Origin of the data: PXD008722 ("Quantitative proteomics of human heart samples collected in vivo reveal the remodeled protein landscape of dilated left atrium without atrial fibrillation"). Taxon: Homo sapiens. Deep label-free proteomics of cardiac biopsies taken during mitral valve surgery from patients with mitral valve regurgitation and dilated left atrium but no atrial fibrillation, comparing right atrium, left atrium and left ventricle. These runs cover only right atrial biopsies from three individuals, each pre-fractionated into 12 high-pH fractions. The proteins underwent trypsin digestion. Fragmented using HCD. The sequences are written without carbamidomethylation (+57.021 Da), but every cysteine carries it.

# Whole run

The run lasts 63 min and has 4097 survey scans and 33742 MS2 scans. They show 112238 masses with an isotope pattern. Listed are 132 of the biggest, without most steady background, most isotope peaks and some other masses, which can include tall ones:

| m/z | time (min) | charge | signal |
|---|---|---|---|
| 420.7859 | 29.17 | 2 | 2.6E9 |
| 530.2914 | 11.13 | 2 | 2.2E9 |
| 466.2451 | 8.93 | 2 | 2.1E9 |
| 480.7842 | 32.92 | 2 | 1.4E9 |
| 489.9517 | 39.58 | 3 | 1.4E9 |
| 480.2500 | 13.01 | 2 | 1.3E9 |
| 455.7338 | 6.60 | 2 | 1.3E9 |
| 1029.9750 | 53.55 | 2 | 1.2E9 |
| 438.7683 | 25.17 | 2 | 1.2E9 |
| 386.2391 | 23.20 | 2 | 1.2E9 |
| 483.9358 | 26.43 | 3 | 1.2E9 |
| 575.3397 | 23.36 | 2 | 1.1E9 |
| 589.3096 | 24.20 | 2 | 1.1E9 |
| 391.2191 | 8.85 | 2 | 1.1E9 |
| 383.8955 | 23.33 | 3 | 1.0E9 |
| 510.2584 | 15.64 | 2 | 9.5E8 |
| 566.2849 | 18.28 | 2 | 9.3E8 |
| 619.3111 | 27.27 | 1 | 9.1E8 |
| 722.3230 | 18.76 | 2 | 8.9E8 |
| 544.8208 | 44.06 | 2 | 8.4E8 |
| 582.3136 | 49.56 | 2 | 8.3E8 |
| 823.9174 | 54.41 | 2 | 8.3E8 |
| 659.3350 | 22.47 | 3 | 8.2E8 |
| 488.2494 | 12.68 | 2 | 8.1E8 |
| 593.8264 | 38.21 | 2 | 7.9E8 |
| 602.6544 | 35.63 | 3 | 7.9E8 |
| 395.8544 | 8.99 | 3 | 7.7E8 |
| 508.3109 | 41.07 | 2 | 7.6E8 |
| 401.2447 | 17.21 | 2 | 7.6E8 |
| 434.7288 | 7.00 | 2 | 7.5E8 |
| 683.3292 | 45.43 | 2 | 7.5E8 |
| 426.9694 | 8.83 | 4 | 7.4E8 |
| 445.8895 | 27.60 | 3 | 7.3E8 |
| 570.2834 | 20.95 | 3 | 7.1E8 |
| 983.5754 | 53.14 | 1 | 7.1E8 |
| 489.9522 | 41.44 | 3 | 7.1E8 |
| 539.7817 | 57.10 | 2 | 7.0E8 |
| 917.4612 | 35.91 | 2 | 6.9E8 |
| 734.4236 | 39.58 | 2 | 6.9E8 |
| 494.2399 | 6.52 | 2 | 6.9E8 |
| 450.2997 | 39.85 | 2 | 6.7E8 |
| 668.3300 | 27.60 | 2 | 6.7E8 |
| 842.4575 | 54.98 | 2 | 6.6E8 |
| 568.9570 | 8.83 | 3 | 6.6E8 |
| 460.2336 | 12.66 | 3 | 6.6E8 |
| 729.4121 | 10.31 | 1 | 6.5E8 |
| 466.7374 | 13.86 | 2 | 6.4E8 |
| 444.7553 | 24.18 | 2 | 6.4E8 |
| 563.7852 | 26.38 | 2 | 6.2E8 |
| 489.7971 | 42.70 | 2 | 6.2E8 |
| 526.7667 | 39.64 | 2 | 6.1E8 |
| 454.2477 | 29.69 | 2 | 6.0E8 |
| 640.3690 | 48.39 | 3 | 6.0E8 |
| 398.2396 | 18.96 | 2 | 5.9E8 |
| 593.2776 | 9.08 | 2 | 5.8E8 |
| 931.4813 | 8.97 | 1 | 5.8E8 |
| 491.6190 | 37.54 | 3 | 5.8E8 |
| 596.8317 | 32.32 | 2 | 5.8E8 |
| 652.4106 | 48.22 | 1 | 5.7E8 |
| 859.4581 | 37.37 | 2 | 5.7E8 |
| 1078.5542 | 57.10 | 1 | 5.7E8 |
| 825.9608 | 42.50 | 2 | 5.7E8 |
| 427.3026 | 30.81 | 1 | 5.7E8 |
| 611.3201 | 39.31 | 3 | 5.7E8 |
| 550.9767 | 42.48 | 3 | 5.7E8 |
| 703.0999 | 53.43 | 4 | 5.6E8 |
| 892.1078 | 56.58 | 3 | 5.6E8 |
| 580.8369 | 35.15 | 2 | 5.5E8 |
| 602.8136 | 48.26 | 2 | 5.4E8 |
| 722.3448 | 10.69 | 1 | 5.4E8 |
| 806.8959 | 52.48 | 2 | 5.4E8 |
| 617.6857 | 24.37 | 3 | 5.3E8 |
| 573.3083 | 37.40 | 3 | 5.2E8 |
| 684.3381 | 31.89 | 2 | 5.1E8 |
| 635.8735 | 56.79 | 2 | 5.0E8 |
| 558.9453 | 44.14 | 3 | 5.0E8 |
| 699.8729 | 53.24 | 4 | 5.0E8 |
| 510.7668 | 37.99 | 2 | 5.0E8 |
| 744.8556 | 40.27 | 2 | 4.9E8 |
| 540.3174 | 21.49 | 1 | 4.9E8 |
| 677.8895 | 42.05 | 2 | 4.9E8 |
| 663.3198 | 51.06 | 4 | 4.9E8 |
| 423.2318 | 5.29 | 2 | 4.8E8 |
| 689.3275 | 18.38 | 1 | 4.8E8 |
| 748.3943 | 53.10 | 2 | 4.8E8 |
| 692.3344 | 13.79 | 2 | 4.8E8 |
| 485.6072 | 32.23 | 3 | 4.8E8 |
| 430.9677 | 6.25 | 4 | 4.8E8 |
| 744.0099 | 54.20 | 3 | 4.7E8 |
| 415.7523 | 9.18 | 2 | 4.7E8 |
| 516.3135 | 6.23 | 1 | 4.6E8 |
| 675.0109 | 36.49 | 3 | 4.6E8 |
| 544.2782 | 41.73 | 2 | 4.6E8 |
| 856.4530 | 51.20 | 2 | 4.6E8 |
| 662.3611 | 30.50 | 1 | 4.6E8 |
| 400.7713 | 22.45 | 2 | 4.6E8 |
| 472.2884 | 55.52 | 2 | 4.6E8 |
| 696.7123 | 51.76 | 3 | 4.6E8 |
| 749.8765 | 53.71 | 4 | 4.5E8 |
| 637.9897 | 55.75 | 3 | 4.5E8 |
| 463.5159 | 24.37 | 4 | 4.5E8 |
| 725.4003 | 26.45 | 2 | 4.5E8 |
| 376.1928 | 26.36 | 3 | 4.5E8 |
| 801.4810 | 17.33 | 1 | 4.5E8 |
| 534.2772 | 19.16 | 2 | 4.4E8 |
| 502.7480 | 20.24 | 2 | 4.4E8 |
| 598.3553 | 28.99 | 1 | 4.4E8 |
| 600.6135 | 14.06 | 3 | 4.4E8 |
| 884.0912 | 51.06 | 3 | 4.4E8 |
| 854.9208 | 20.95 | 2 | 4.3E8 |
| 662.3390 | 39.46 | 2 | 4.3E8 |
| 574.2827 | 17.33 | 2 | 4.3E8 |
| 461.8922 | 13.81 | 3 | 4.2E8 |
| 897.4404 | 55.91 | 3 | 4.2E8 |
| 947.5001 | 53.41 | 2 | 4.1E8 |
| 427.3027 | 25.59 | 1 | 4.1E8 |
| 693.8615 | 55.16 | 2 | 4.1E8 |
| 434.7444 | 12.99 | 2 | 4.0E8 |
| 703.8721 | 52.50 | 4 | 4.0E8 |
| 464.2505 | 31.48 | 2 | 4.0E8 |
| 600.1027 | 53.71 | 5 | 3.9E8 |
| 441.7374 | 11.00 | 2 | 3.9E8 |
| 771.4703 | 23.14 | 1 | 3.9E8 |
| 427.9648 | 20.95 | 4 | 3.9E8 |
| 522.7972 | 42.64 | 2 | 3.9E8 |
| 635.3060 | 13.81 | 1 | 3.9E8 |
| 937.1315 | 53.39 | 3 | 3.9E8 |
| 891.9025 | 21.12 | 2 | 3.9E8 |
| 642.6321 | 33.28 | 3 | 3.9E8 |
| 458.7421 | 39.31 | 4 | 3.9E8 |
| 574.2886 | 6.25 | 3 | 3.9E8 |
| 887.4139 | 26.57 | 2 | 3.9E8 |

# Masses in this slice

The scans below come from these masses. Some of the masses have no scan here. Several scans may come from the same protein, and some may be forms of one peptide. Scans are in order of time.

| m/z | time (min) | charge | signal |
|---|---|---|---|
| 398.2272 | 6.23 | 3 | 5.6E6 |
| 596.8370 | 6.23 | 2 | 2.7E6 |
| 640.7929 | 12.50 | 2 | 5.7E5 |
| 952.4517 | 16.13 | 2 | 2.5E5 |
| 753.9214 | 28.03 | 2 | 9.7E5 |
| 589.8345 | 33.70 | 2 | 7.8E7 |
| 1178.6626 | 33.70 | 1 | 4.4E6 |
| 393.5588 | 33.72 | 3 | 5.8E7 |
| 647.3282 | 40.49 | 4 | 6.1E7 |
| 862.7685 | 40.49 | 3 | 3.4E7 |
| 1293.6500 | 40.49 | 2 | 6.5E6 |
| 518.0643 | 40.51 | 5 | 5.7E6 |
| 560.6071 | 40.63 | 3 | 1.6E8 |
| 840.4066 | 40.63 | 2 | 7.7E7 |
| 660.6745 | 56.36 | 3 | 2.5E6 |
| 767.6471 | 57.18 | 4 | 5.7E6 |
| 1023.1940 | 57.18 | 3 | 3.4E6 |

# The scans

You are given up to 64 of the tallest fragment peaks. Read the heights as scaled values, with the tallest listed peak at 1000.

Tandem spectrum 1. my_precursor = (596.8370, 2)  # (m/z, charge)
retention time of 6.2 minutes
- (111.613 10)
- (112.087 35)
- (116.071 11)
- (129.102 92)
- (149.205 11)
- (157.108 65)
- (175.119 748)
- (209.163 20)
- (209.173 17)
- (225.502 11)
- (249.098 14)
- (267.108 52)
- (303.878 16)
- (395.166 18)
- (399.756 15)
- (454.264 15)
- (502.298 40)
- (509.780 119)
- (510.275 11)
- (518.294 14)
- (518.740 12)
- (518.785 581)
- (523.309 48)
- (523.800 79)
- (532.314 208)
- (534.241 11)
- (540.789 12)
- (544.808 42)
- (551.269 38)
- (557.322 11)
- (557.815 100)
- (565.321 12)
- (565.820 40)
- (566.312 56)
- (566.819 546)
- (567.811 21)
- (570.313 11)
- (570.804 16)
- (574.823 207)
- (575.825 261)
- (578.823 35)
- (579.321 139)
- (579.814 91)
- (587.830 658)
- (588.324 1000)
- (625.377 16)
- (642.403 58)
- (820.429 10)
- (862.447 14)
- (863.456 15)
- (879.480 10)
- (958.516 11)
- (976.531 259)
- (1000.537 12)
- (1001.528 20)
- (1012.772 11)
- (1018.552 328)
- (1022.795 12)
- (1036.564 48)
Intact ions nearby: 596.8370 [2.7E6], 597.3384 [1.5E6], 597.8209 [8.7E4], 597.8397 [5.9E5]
Fragment assignments: 175.119 [y1], 642.403 [y5], 399.756 [y6^2], 532.314 [y8^2], 267.108 [b2], 395.166 [b3], 551.269 [b4], 862.447 [b7], 1018.552 [b8], 509.780 [b8^2], 157.108 [y1-H2O], 625.377 [y5-NH3], 523.309 [y8-H2O^2], 523.800 [y8-NH3^2], 249.098 [b2-H2O], 534.241 [b4-NH3], 1000.537 [b8-H2O], 1001.528 [b8-NH3], 587.830 [prec-H2O^2], 588.324 [prec-NH3^2], 112.087 [immonium R-NH3], 863.456 [b7 isotope]
Candidate peptides:
1. EHQRPTLRR - 98%

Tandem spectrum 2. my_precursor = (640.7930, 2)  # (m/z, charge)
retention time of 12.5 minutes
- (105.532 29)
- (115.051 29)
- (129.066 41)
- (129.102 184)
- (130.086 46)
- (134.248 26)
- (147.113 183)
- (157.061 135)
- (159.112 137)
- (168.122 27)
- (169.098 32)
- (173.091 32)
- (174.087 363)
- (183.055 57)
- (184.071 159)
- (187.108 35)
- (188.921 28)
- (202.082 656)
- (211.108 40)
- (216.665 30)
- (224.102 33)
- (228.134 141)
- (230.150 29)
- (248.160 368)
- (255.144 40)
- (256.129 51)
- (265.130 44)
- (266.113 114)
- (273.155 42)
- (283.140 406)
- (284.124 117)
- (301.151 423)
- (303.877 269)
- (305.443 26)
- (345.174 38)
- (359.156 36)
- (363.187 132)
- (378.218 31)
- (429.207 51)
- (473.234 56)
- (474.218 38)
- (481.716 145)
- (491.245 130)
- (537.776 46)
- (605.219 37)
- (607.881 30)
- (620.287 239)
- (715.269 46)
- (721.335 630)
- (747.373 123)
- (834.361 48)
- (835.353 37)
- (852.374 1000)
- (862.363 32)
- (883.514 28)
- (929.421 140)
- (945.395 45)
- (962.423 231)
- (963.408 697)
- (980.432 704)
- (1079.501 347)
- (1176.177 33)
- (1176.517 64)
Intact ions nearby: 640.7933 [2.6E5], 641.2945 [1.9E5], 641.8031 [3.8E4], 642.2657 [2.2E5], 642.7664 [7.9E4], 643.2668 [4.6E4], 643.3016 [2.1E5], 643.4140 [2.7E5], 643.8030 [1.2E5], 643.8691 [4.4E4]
Fragment assignments: 147.113 [y1], 248.160 [y2], 363.187 [y3], 491.245 [y4], 620.287 [y5], 721.335 [y6], 852.374 [y7], 980.432 [y8], 1079.501 [y9], 202.082 [b2], 301.151 [b3], 429.207 [b4], 129.102 [y1-H2O], 130.086 [y1-NH3], 230.150 [y2-H2O], 345.174 [y3-H2O], 473.234 [y4-H2O], 474.218 [y4-NH3], 834.361 [y7-H2O], 835.353 [y7-NH3], 962.423 [y8-H2O], 963.408 [y8-NH3], 481.716 [y8-H2O^2], 184.071 [b2-H2O], 283.140 [b3-H2O], 284.124 [b3-NH3], 174.087 [a2], 273.155 [a3], 159.112 [internal SV-CO], 169.098 [internal SV-H2O], 187.108 [internal SV], 228.134 [internal VQ], 359.156 [internal TEQ]
Candidate peptides:
1. NSVQMTEQDTK - 99%

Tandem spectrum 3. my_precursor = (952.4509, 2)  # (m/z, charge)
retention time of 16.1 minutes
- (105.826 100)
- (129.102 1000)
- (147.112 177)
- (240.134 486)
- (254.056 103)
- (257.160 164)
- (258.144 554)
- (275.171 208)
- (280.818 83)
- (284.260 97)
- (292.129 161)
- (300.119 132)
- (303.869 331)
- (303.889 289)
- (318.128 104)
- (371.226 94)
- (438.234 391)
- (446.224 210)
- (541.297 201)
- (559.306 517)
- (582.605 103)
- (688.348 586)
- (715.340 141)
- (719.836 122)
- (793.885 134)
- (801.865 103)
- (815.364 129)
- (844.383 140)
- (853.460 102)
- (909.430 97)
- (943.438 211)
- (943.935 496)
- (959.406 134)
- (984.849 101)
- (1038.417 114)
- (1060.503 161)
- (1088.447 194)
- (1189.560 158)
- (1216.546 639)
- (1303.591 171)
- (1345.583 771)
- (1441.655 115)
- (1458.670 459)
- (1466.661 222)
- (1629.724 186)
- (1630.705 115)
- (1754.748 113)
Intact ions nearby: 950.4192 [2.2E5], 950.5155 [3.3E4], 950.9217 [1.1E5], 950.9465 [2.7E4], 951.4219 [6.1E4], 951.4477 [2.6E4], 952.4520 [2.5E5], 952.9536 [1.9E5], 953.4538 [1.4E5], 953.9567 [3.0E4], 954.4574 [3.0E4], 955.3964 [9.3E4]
Fragment assignments: 147.112 [y1], 275.171 [y2], 438.234 [y3], 715.340 [y5], 844.383 [y6], 959.406 [y7], 1088.447 [y8], 1216.546 [y9], 1345.583 [y10], 1458.670 [y11], 793.885 [y12^2], 318.128 [b3], 446.224 [b4], 559.306 [b5], 688.348 [b6], 1060.503 [b9], 1189.560 [b10], 1303.591 [b11], 1466.661 [b12], 1629.724 [b13], 815.364 [b13^2], 129.102 [y1-H2O], 257.160 [y2-H2O], 258.144 [y2-NH3], 1441.655 [y11-NH3], 300.119 [b3-H2O], 541.297 [b5-H2O], 943.438 [prec-H2O^2], 943.935 [prec-NH3^2], 292.129 [internal YQ], 371.226 [internal EKL]
Candidate peptides:
1. STEKLEKEDENYYQK - 99%

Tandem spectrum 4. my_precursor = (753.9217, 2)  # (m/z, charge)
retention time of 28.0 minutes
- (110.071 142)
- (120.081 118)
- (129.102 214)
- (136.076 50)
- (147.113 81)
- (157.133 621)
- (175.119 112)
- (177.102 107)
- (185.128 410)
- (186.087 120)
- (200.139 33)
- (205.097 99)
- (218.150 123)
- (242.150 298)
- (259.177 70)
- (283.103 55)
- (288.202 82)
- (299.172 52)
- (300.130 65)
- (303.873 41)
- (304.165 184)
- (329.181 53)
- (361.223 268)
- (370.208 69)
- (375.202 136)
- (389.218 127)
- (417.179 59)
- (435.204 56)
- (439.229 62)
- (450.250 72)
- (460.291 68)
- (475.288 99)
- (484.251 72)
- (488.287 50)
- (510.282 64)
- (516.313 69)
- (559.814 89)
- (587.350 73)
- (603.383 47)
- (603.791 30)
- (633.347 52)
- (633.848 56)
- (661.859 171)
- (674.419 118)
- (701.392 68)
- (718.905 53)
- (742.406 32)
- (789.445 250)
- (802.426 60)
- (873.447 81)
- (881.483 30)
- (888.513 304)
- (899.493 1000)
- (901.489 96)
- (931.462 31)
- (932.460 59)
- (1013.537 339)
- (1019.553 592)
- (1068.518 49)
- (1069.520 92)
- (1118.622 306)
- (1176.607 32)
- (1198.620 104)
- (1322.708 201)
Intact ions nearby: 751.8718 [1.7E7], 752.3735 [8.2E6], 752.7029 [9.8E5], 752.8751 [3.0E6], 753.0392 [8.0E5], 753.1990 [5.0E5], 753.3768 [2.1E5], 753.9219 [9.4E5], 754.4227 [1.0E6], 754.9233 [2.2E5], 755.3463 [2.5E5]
Fragment assignments: 147.113 [y1], 218.150 [y2], 475.288 [y4], 603.383 [y5], 674.419 [y6], 789.445 [y7], 888.513 [y8], 1019.553 [y9], 510.282 [y9^2], 1118.622 [y10], 559.814 [y10^2], 633.347 [y11^2], 1322.708 [y12], 661.859 [y12^2], 185.128 [b2], 242.150 [b3], 389.218 [b4], 488.287 [b5], 129.102 [y1-H2O], 200.139 [y2-H2O], 329.181 [y3-H2O], 157.133 [a2], 361.223 [a4], 460.291 [a5], 177.102 [internal GF-CO], 205.097 [internal GF], 304.165 [internal GFV], 417.179 [internal MVDA], 435.204 [internal GFVM], 120.081 [immonium F], 633.848 [y11^2 isotope]
Candidate peptides:
1. AIGFVMVDAKKEAK - 99%

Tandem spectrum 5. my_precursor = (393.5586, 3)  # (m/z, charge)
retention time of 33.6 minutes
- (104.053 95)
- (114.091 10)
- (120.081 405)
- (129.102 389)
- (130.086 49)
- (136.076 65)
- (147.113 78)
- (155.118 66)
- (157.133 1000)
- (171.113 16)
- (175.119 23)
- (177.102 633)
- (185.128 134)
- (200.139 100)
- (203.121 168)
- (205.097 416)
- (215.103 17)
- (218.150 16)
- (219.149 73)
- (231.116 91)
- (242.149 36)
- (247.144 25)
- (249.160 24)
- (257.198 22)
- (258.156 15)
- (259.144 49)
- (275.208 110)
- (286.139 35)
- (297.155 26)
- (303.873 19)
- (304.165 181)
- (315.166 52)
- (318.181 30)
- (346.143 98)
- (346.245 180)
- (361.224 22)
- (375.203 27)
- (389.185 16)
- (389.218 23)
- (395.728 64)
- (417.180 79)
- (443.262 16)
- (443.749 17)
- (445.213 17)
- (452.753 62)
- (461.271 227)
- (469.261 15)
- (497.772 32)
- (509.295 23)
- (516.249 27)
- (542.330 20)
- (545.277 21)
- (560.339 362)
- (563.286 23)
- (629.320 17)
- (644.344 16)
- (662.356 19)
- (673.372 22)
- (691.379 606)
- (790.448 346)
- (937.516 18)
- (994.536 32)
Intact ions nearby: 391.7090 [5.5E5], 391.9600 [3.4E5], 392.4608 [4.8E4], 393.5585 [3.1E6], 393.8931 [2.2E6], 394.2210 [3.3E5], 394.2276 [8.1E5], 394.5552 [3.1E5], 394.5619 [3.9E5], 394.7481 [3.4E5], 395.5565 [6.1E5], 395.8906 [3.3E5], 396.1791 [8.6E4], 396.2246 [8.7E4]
Against scan 4, the neutral mass is about 328.17 Da lighter. Recurring here: scan 4's b2, b3, b4 and y1. Shifted by that mass: that scan's y5 to 275.208 (y2 here), y6 to 346.245 (y3 here), y7 to 461.271 (y4 here), y8 to 560.339 (y5 here), y9 to 691.379 (y6 here).
Fragment assignments: 147.113 [y1], 275.208 [y2], 346.245 [y3], 461.271 [y4], 560.339 [y5], 691.379 [y6], 790.448 [y7], 395.728 [y7^2], 937.516 [y8], 469.261 [y8^2], 994.536 [y9], 497.772 [y9^2], 185.128 [b2], 242.149 [b3], 389.218 [b4], 129.102 [y1-H2O], 130.086 [y1-NH3], 257.198 [y2-H2O], 443.262 [y4-H2O], 542.330 [y5-H2O], 673.372 [y6-H2O], 157.133 [a2], 361.224 [a4], 171.113 [internal IG], 177.102 [internal GF-CO], 200.139 [internal AK], 203.121 [internal VM-CO], 205.097 [internal GF], 215.103 [internal VD], 219.149 [internal FV-CO], 231.116 [internal VM], 247.144 [internal FV], 286.139 [internal VDA], 304.165 [internal GFV], 315.166 [internal DAK], 318.181 [internal IGF], 346.143 [internal MVD], 417.180 [internal MVDA], 445.213 [internal VMVD], 104.053 [immonium M], 120.081 [immonium F]
Candidate peptides:
1. AIGFVMVDAKK - 99%

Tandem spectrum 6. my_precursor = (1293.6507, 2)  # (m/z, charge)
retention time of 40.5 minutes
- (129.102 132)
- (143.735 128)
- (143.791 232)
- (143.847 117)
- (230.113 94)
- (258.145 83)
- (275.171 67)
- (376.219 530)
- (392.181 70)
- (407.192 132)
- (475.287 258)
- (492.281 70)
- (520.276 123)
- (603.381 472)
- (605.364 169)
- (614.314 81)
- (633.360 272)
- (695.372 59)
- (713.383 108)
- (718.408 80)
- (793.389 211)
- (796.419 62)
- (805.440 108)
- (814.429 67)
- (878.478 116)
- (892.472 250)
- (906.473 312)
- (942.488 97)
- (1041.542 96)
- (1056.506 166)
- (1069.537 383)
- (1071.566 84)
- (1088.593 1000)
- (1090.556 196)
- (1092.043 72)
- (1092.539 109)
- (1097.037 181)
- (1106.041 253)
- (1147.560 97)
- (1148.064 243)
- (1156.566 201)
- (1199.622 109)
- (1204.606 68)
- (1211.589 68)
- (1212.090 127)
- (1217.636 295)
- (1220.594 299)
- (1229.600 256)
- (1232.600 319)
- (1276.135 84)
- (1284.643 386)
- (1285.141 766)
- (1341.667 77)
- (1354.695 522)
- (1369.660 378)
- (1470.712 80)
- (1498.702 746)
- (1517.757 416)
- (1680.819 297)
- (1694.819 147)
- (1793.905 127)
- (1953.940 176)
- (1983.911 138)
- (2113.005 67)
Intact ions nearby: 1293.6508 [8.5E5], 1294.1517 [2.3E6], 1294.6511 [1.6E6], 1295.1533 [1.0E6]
Fragment assignments: 275.171 [y2], 376.219 [y3], 475.287 [y4], 603.381 [y5], 718.408 [y6], 805.440 [y7], 892.472 [y8], 1088.593 [y10], 1217.636 [y11], 1354.695 [y12], 1517.757 [y13], 1680.819 [y14], 1793.905 [y15], 1953.940 [y16], 1090.556 [y18^2], 1148.064 [y19^2], 1229.600 [y20^2], 407.192 [b3], 520.276 [b4], 633.360 [b5], 793.389 [b6], 906.473 [b7], 1069.537 [b8], 1232.600 [b9], 1369.660 [b10], 1498.702 [b11], 1694.819 [b13], 1983.911 [b16], 1056.506 [b17^2], 1106.041 [b18^2], 1156.566 [b19^2], 1220.594 [b20^2], 129.102 [y1-H2O], 258.145 [y2-NH3], 1071.566 [y10-NH3], 1199.622 [y11-H2O], 1097.037 [b18-H2O^2], 1147.560 [b19-H2O^2], 1211.589 [b20-H2O^2], 1212.090 [b20-NH3^2], 492.281 [a4], 605.364 [a5], 878.478 [a7], 1041.542 [a8], 1204.606 [a9], 1341.667 [a10], 1470.712 [a11], 1284.643 [prec-H2O^2], 1285.141 [prec-NH3^2], 230.113 [internal TQ], 392.181 [internal YDL], 614.314 [internal PVSSDK]
Candidate peptides:
1. KYDLLCLYYHEPVSSDKVTQK - 99%

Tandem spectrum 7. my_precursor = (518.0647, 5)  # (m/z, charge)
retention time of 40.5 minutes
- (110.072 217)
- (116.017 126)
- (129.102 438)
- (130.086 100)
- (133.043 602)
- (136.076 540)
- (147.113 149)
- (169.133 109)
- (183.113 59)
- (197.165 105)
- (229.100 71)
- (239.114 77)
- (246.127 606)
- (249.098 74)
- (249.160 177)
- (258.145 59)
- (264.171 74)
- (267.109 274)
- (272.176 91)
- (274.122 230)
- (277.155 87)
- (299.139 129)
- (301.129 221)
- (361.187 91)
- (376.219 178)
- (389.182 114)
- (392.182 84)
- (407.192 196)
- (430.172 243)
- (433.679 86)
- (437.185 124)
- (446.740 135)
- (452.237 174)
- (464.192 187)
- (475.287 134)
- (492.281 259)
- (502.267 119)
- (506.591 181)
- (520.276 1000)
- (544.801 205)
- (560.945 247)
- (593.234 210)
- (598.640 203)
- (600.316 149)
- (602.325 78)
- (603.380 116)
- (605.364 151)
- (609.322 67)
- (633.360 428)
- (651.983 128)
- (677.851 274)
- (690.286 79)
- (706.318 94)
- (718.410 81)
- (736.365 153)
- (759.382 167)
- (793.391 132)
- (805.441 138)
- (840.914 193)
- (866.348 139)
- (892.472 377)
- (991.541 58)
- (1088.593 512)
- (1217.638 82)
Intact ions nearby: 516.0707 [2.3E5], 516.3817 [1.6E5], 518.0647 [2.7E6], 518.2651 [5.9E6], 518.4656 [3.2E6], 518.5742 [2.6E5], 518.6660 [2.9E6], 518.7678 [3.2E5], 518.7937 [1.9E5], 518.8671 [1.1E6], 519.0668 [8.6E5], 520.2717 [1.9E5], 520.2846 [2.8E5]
The same neutral mass as scan 6, at another charge and at about the same time. Shared peaks include scan 6's y3, y4, y5, y6, y7, y8, y10 and y11.
Fragment assignments: 147.113 [y1], 376.219 [y3], 475.287 [y4], 603.380 [y5], 718.410 [y6], 805.441 [y7], 892.472 [y8], 446.740 [y8^2], 991.541 [y9], 1088.593 [y10], 544.801 [y10^2], 1217.638 [y11], 609.322 [y11^2], 677.851 [y12^2], 452.237 [y12^3], 759.382 [y13^2], 506.591 [y13^3], 840.914 [y14^2], 560.945 [y14^3], 598.640 [y15^3], 651.983 [y16^3], 407.192 [b3], 520.276 [b4], 633.360 [b5], 793.391 [b6], 129.102 [y1-H2O], 130.086 [y1-NH3], 258.145 [y2-NH3], 600.316 [y11-H2O^2], 389.182 [b3-H2O], 502.267 [b4-H2O], 264.171 [a2], 492.281 [a4], 605.364 [a5], 239.114 [internal HE-CO], 246.127 [internal LC-CO], 249.098 [internal HE-H2O], 249.160 [internal LY-CO], 267.109 [internal HE], 274.122 [internal LC], 277.155 [internal LY], 301.129 [internal YH], 392.182 [internal YDL], 430.172 [internal YHE], 437.185 [internal CLY], 464.192 [internal YYH], 593.234 [internal YYHE], 110.072 [immonium H], 133.043 [immonium C(cam)], 136.076 [immonium Y]
Candidate peptides:
1. KYDLLCLYYHEPVSSDKVTQK - 99%

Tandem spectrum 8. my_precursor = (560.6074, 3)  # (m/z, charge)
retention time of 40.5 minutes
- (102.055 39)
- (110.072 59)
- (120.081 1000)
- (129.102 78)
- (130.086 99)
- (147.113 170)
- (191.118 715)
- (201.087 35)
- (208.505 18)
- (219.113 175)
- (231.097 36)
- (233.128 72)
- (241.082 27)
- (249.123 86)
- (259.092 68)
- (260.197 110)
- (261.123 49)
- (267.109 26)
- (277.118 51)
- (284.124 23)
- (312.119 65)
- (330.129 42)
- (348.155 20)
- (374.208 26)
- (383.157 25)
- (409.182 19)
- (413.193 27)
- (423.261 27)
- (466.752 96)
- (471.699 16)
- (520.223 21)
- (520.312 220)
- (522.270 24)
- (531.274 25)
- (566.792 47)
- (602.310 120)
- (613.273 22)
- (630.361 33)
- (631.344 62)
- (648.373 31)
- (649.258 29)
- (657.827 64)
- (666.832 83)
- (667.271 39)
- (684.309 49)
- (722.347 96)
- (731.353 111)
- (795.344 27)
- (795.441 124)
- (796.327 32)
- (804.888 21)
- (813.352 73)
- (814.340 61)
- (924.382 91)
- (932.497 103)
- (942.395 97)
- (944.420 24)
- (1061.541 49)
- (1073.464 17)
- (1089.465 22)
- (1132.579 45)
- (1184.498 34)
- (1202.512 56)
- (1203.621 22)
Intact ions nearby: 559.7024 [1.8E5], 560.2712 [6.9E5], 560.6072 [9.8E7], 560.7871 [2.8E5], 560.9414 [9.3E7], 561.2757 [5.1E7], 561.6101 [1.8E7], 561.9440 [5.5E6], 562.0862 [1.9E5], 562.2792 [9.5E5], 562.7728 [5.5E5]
Fragment assignments: 147.113 [y1], 260.197 [y2], 423.261 [y3], 520.312 [y4], 648.373 [y5], 795.441 [y6], 932.497 [y7], 466.752 [y7^2], 1061.541 [y8], 531.274 [y8^2], 1132.579 [y9], 566.792 [y9^2], 1203.621 [y10], 602.310 [y10^2], 666.832 [y11^2], 731.353 [y12^2], 804.888 [y13^2], 219.113 [b2], 348.155 [b3], 129.102 [y1-H2O], 130.086 [y1-NH3], 631.344 [y5-NH3], 522.270 [y8-H2O^2], 657.827 [y11-H2O^2], 722.347 [y12-H2O^2], 191.118 [a2], 201.087 [internal EA], 231.097 [internal EE-CO], 233.128 [internal PY-CO], 241.082 [internal EE-H2O], 249.123 [internal FE-CO], 259.092 [internal EE], 261.123 [internal PY], 267.109 [internal EH], 277.118 [internal FE], 312.119 [internal EEA-H2O], 330.129 [internal EEA], 374.208 [internal PYI], 409.182 [internal AAEH], 413.193 [internal HFQ], 102.055 [immonium E], 110.072 [immonium H], 120.081 [immonium F]
Candidate peptides:
1. AFEEAAEHFQPYIK - 99%

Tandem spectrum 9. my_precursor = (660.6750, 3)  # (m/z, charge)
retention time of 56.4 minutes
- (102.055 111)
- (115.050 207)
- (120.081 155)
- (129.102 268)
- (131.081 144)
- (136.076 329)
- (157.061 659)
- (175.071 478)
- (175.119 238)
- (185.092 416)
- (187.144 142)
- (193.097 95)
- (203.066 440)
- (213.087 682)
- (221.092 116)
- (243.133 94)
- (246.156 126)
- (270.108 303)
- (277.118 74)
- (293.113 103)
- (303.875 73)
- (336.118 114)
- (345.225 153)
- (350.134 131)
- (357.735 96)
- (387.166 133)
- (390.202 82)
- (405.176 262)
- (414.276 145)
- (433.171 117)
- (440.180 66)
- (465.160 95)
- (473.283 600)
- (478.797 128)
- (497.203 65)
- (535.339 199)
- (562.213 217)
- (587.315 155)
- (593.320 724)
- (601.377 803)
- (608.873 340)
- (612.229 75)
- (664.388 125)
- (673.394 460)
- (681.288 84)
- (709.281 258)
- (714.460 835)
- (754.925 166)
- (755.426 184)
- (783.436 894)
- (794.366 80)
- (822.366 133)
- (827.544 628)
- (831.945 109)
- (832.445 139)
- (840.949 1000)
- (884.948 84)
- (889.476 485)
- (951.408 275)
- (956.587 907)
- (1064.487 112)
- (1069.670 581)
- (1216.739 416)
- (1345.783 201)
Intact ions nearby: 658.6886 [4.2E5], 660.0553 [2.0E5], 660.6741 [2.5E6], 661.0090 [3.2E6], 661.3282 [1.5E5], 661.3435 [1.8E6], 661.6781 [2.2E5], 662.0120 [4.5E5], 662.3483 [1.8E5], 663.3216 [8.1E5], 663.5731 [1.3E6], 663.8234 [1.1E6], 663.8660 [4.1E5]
Fragment assignments: 175.119 [y1], 246.156 [y2], 345.225 [y3], 473.283 [y4], 601.377 [y5], 714.460 [y6], 357.735 [y6^2], 827.544 [y7], 414.276 [y7^2], 956.587 [y8], 478.797 [y8^2], 1069.670 [y9], 535.339 [y9^2], 1216.739 [y10], 608.873 [y10^2], 1345.783 [y11], 673.394 [y11^2], 754.925 [y12^2], 783.436 [y13^2], 840.949 [y14^2], 889.476 [y15^2], 593.320 [y15^3], 203.066 [b2], 664.388 [y11-H2O^2], 831.945 [y14-H2O^2], 832.445 [y14-NH3^2], 175.071 [a2], 185.092 [internal DP-CO], 193.097 [internal GY-CO], 213.087 [internal DP], 221.092 [internal GY], 243.133 [internal LE], 270.108 [internal PDG], 277.118 [internal EF], 293.113 [internal YE], 336.118 [internal DGY], 350.134 [internal GYE], 390.202 [internal EFL], 433.171 [internal PDGY], 440.180 [internal YEF], 465.160 [internal DGYE], 497.203 [internal GYEF], 562.213 [internal PDGYE], 709.281 [internal PDGYEF], 102.055 [immonium E], 120.081 [immonium F], 136.076 [immonium Y], 755.426 [y12^2 isotope]
Candidate peptides:
1. SDPDGYEFLEILKQVAR - 99%

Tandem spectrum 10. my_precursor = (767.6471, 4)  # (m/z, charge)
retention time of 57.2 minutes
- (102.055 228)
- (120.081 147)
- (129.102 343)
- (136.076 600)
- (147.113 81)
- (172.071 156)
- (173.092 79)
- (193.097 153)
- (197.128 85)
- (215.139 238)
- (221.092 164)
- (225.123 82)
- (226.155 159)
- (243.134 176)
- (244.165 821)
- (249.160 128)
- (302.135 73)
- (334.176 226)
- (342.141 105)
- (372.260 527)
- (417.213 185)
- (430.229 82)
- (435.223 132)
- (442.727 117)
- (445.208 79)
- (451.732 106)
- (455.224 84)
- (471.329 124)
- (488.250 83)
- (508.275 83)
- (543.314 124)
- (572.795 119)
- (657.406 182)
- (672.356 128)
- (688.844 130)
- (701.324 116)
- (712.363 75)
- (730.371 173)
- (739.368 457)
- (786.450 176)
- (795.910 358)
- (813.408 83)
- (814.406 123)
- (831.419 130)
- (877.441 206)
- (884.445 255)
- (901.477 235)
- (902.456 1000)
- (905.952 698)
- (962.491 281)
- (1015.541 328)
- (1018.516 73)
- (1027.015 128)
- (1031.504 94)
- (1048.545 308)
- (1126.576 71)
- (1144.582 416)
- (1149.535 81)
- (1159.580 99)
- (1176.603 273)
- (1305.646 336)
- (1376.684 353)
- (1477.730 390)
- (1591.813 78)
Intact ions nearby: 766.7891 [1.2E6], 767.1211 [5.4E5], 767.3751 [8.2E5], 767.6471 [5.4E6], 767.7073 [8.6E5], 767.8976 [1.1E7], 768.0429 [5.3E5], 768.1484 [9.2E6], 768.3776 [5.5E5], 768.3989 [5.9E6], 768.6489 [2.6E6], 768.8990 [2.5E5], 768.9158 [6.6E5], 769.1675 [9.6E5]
Fragment assignments: 147.113 [y1], 244.165 [y2], 372.260 [y3], 471.329 [y4], 657.406 [y5], 786.450 [y6], 901.477 [y7], 1048.545 [y8], 1176.603 [y9], 1305.646 [y10], 1376.684 [y11], 688.844 [y11^2], 877.441 [y14^2], 905.952 [y15^2], 962.491 [y16^2], 1027.015 [y17^2], 172.071 [b2], 730.371 [b7], 831.419 [b8], 902.456 [b9], 451.732 [b9^2], 1015.541 [b10], 508.275 [b10^2], 1144.582 [b11], 572.795 [b11^2], 129.102 [y1-H2O], 226.155 [y2-H2O], 1159.580 [y9-NH3], 342.141 [b4-H2O], 455.224 [b5-H2O], 712.363 [b7-H2O], 813.408 [b8-H2O], 884.445 [b9-H2O], 442.727 [b9-H2O^2], 1126.576 [b11-H2O], 173.092 [internal TA], 193.097 [internal GY-CO], 197.128 [internal TL-H2O], 215.139 [internal TL], 221.092 [internal GY], 225.123 [internal IE-H2O], 243.134 [internal IE], 302.135 [internal ETA], 334.176 [internal LGY], 430.229 [internal KETA], 435.223 [internal GYLT], 102.055 [immonium E], 120.081 [immonium F], 136.076 [immonium Y]
Candidate peptides:
1. NGSTLKETAIELGYLTAEQFDEWVKPK - 99%

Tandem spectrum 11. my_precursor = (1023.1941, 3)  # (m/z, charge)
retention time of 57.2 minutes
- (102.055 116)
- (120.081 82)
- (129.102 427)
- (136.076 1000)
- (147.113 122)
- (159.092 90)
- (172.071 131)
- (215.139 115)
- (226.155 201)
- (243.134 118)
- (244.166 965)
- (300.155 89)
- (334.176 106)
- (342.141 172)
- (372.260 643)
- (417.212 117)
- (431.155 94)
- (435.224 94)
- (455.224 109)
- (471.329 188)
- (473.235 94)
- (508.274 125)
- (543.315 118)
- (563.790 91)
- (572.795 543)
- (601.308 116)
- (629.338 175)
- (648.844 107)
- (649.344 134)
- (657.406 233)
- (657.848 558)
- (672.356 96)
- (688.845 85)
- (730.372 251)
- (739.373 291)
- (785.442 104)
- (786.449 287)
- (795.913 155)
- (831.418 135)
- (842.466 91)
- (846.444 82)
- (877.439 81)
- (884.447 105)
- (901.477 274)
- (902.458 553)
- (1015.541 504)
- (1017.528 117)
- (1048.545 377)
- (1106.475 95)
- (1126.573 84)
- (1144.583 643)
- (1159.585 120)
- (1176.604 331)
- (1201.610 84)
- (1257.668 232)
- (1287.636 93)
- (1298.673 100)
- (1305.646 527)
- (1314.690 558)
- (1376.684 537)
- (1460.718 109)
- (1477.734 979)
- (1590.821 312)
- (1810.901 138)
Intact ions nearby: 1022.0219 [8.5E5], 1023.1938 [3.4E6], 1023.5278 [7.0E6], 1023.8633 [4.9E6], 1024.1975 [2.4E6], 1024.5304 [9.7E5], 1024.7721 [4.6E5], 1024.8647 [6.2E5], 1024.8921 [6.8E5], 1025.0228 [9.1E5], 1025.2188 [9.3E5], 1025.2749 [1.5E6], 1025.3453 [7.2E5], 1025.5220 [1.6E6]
Same neutral mass as scan 10, at another charge and at about the same time. Shared peaks include that scan's y6, y7, y8, y9, y10, y11, y11^2 and y14^2.
Fragment assignments: 147.113 [y1], 244.166 [y2], 372.260 [y3], 471.329 [y4], 657.406 [y5], 786.449 [y6], 901.477 [y7], 1048.545 [y8], 1176.604 [y9], 1305.646 [y10], 1376.684 [y11], 688.845 [y11^2], 877.439 [y14^2], 1810.901 [y15], 172.071 [b2], 473.235 [b5], 730.372 [b7], 831.418 [b8], 902.458 [b9], 1015.541 [b10], 508.274 [b10^2], 1144.583 [b11], 572.795 [b11^2], 1257.668 [b12], 629.338 [b12^2], 1314.690 [b13], 657.848 [b13^2], 739.373 [b14^2], 846.444 [b16^2], 129.102 [y1-H2O], 226.155 [y2-H2O], 1159.585 [y9-NH3], 1287.636 [y10-H2O], 342.141 [b4-H2O], 455.224 [b5-H2O], 884.447 [b9-H2O], 1126.573 [b11-H2O], 563.790 [b11-H2O^2], 648.844 [b13-H2O^2], 1460.718 [b14-NH3], 215.139 [internal TL], 243.134 [internal IE], 300.155 [internal ELG], 334.176 [internal LGY], 431.155 [internal DEW], 435.224 [internal GYLT], 102.055 [immonium E], 120.081 [immonium F], 136.076 [immonium Y], 159.092 [immonium W], 649.344 [b13-H2O^2 isotope]
Candidate peptides:
1. NGSTLKETAIELGYLTAEQFDEWVKPK - 99%

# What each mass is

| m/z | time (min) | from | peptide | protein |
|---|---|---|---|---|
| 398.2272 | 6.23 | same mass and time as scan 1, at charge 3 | EHQRPTLRR | CASQ2 |
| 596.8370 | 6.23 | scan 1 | EHQRPTLRR | CASQ2 |
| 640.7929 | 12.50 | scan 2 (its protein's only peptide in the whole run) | NSVQMTEQDTK | STAT4 (rests on one peptide) |
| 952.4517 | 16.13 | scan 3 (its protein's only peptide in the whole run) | STEKLEKEDENYYQK | NOSTRIN (rests on one peptide) |
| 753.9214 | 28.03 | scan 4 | AIGFVMVDAKKEAK | CASQ2 |
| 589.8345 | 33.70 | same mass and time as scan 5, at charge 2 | AIGFVMVDAKK | CASQ2 |
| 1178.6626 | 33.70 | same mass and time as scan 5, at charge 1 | AIGFVMVDAKK | CASQ2 |
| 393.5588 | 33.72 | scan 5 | AIGFVMVDAKK | CASQ2 |
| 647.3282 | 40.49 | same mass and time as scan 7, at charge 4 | KYDLLCLYYHEPVSSDKVTQK | CASQ2 |
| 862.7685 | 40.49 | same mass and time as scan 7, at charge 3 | KYDLLCLYYHEPVSSDKVTQK | CASQ2 |
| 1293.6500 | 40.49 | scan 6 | KYDLLCLYYHEPVSSDKVTQK | CASQ2 |
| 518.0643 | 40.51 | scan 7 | KYDLLCLYYHEPVSSDKVTQK | CASQ2 |
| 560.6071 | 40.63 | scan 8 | AFEEAAEHFQPYIK | CASQ2 |
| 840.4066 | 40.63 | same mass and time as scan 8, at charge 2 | AFEEAAEHFQPYIK | CASQ2 |
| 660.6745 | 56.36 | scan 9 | SDPDGYEFLEILKQVAR | CASQ2 |
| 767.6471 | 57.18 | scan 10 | NGSTLKETAIELGYLTAEQFDEWVKPK | FH |
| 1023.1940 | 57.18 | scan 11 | NGSTLKETAIELGYLTAEQFDEWVKPK | FH |

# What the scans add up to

- Scans 1, 4, 5, 6, 7, 8 and 9: 6 peptides of Calsequestrin-2 (CASQ2, O14958). These scans cover residues 48-68, 88-101, 181-194, 243-251 and 277-293 of its 399 residues.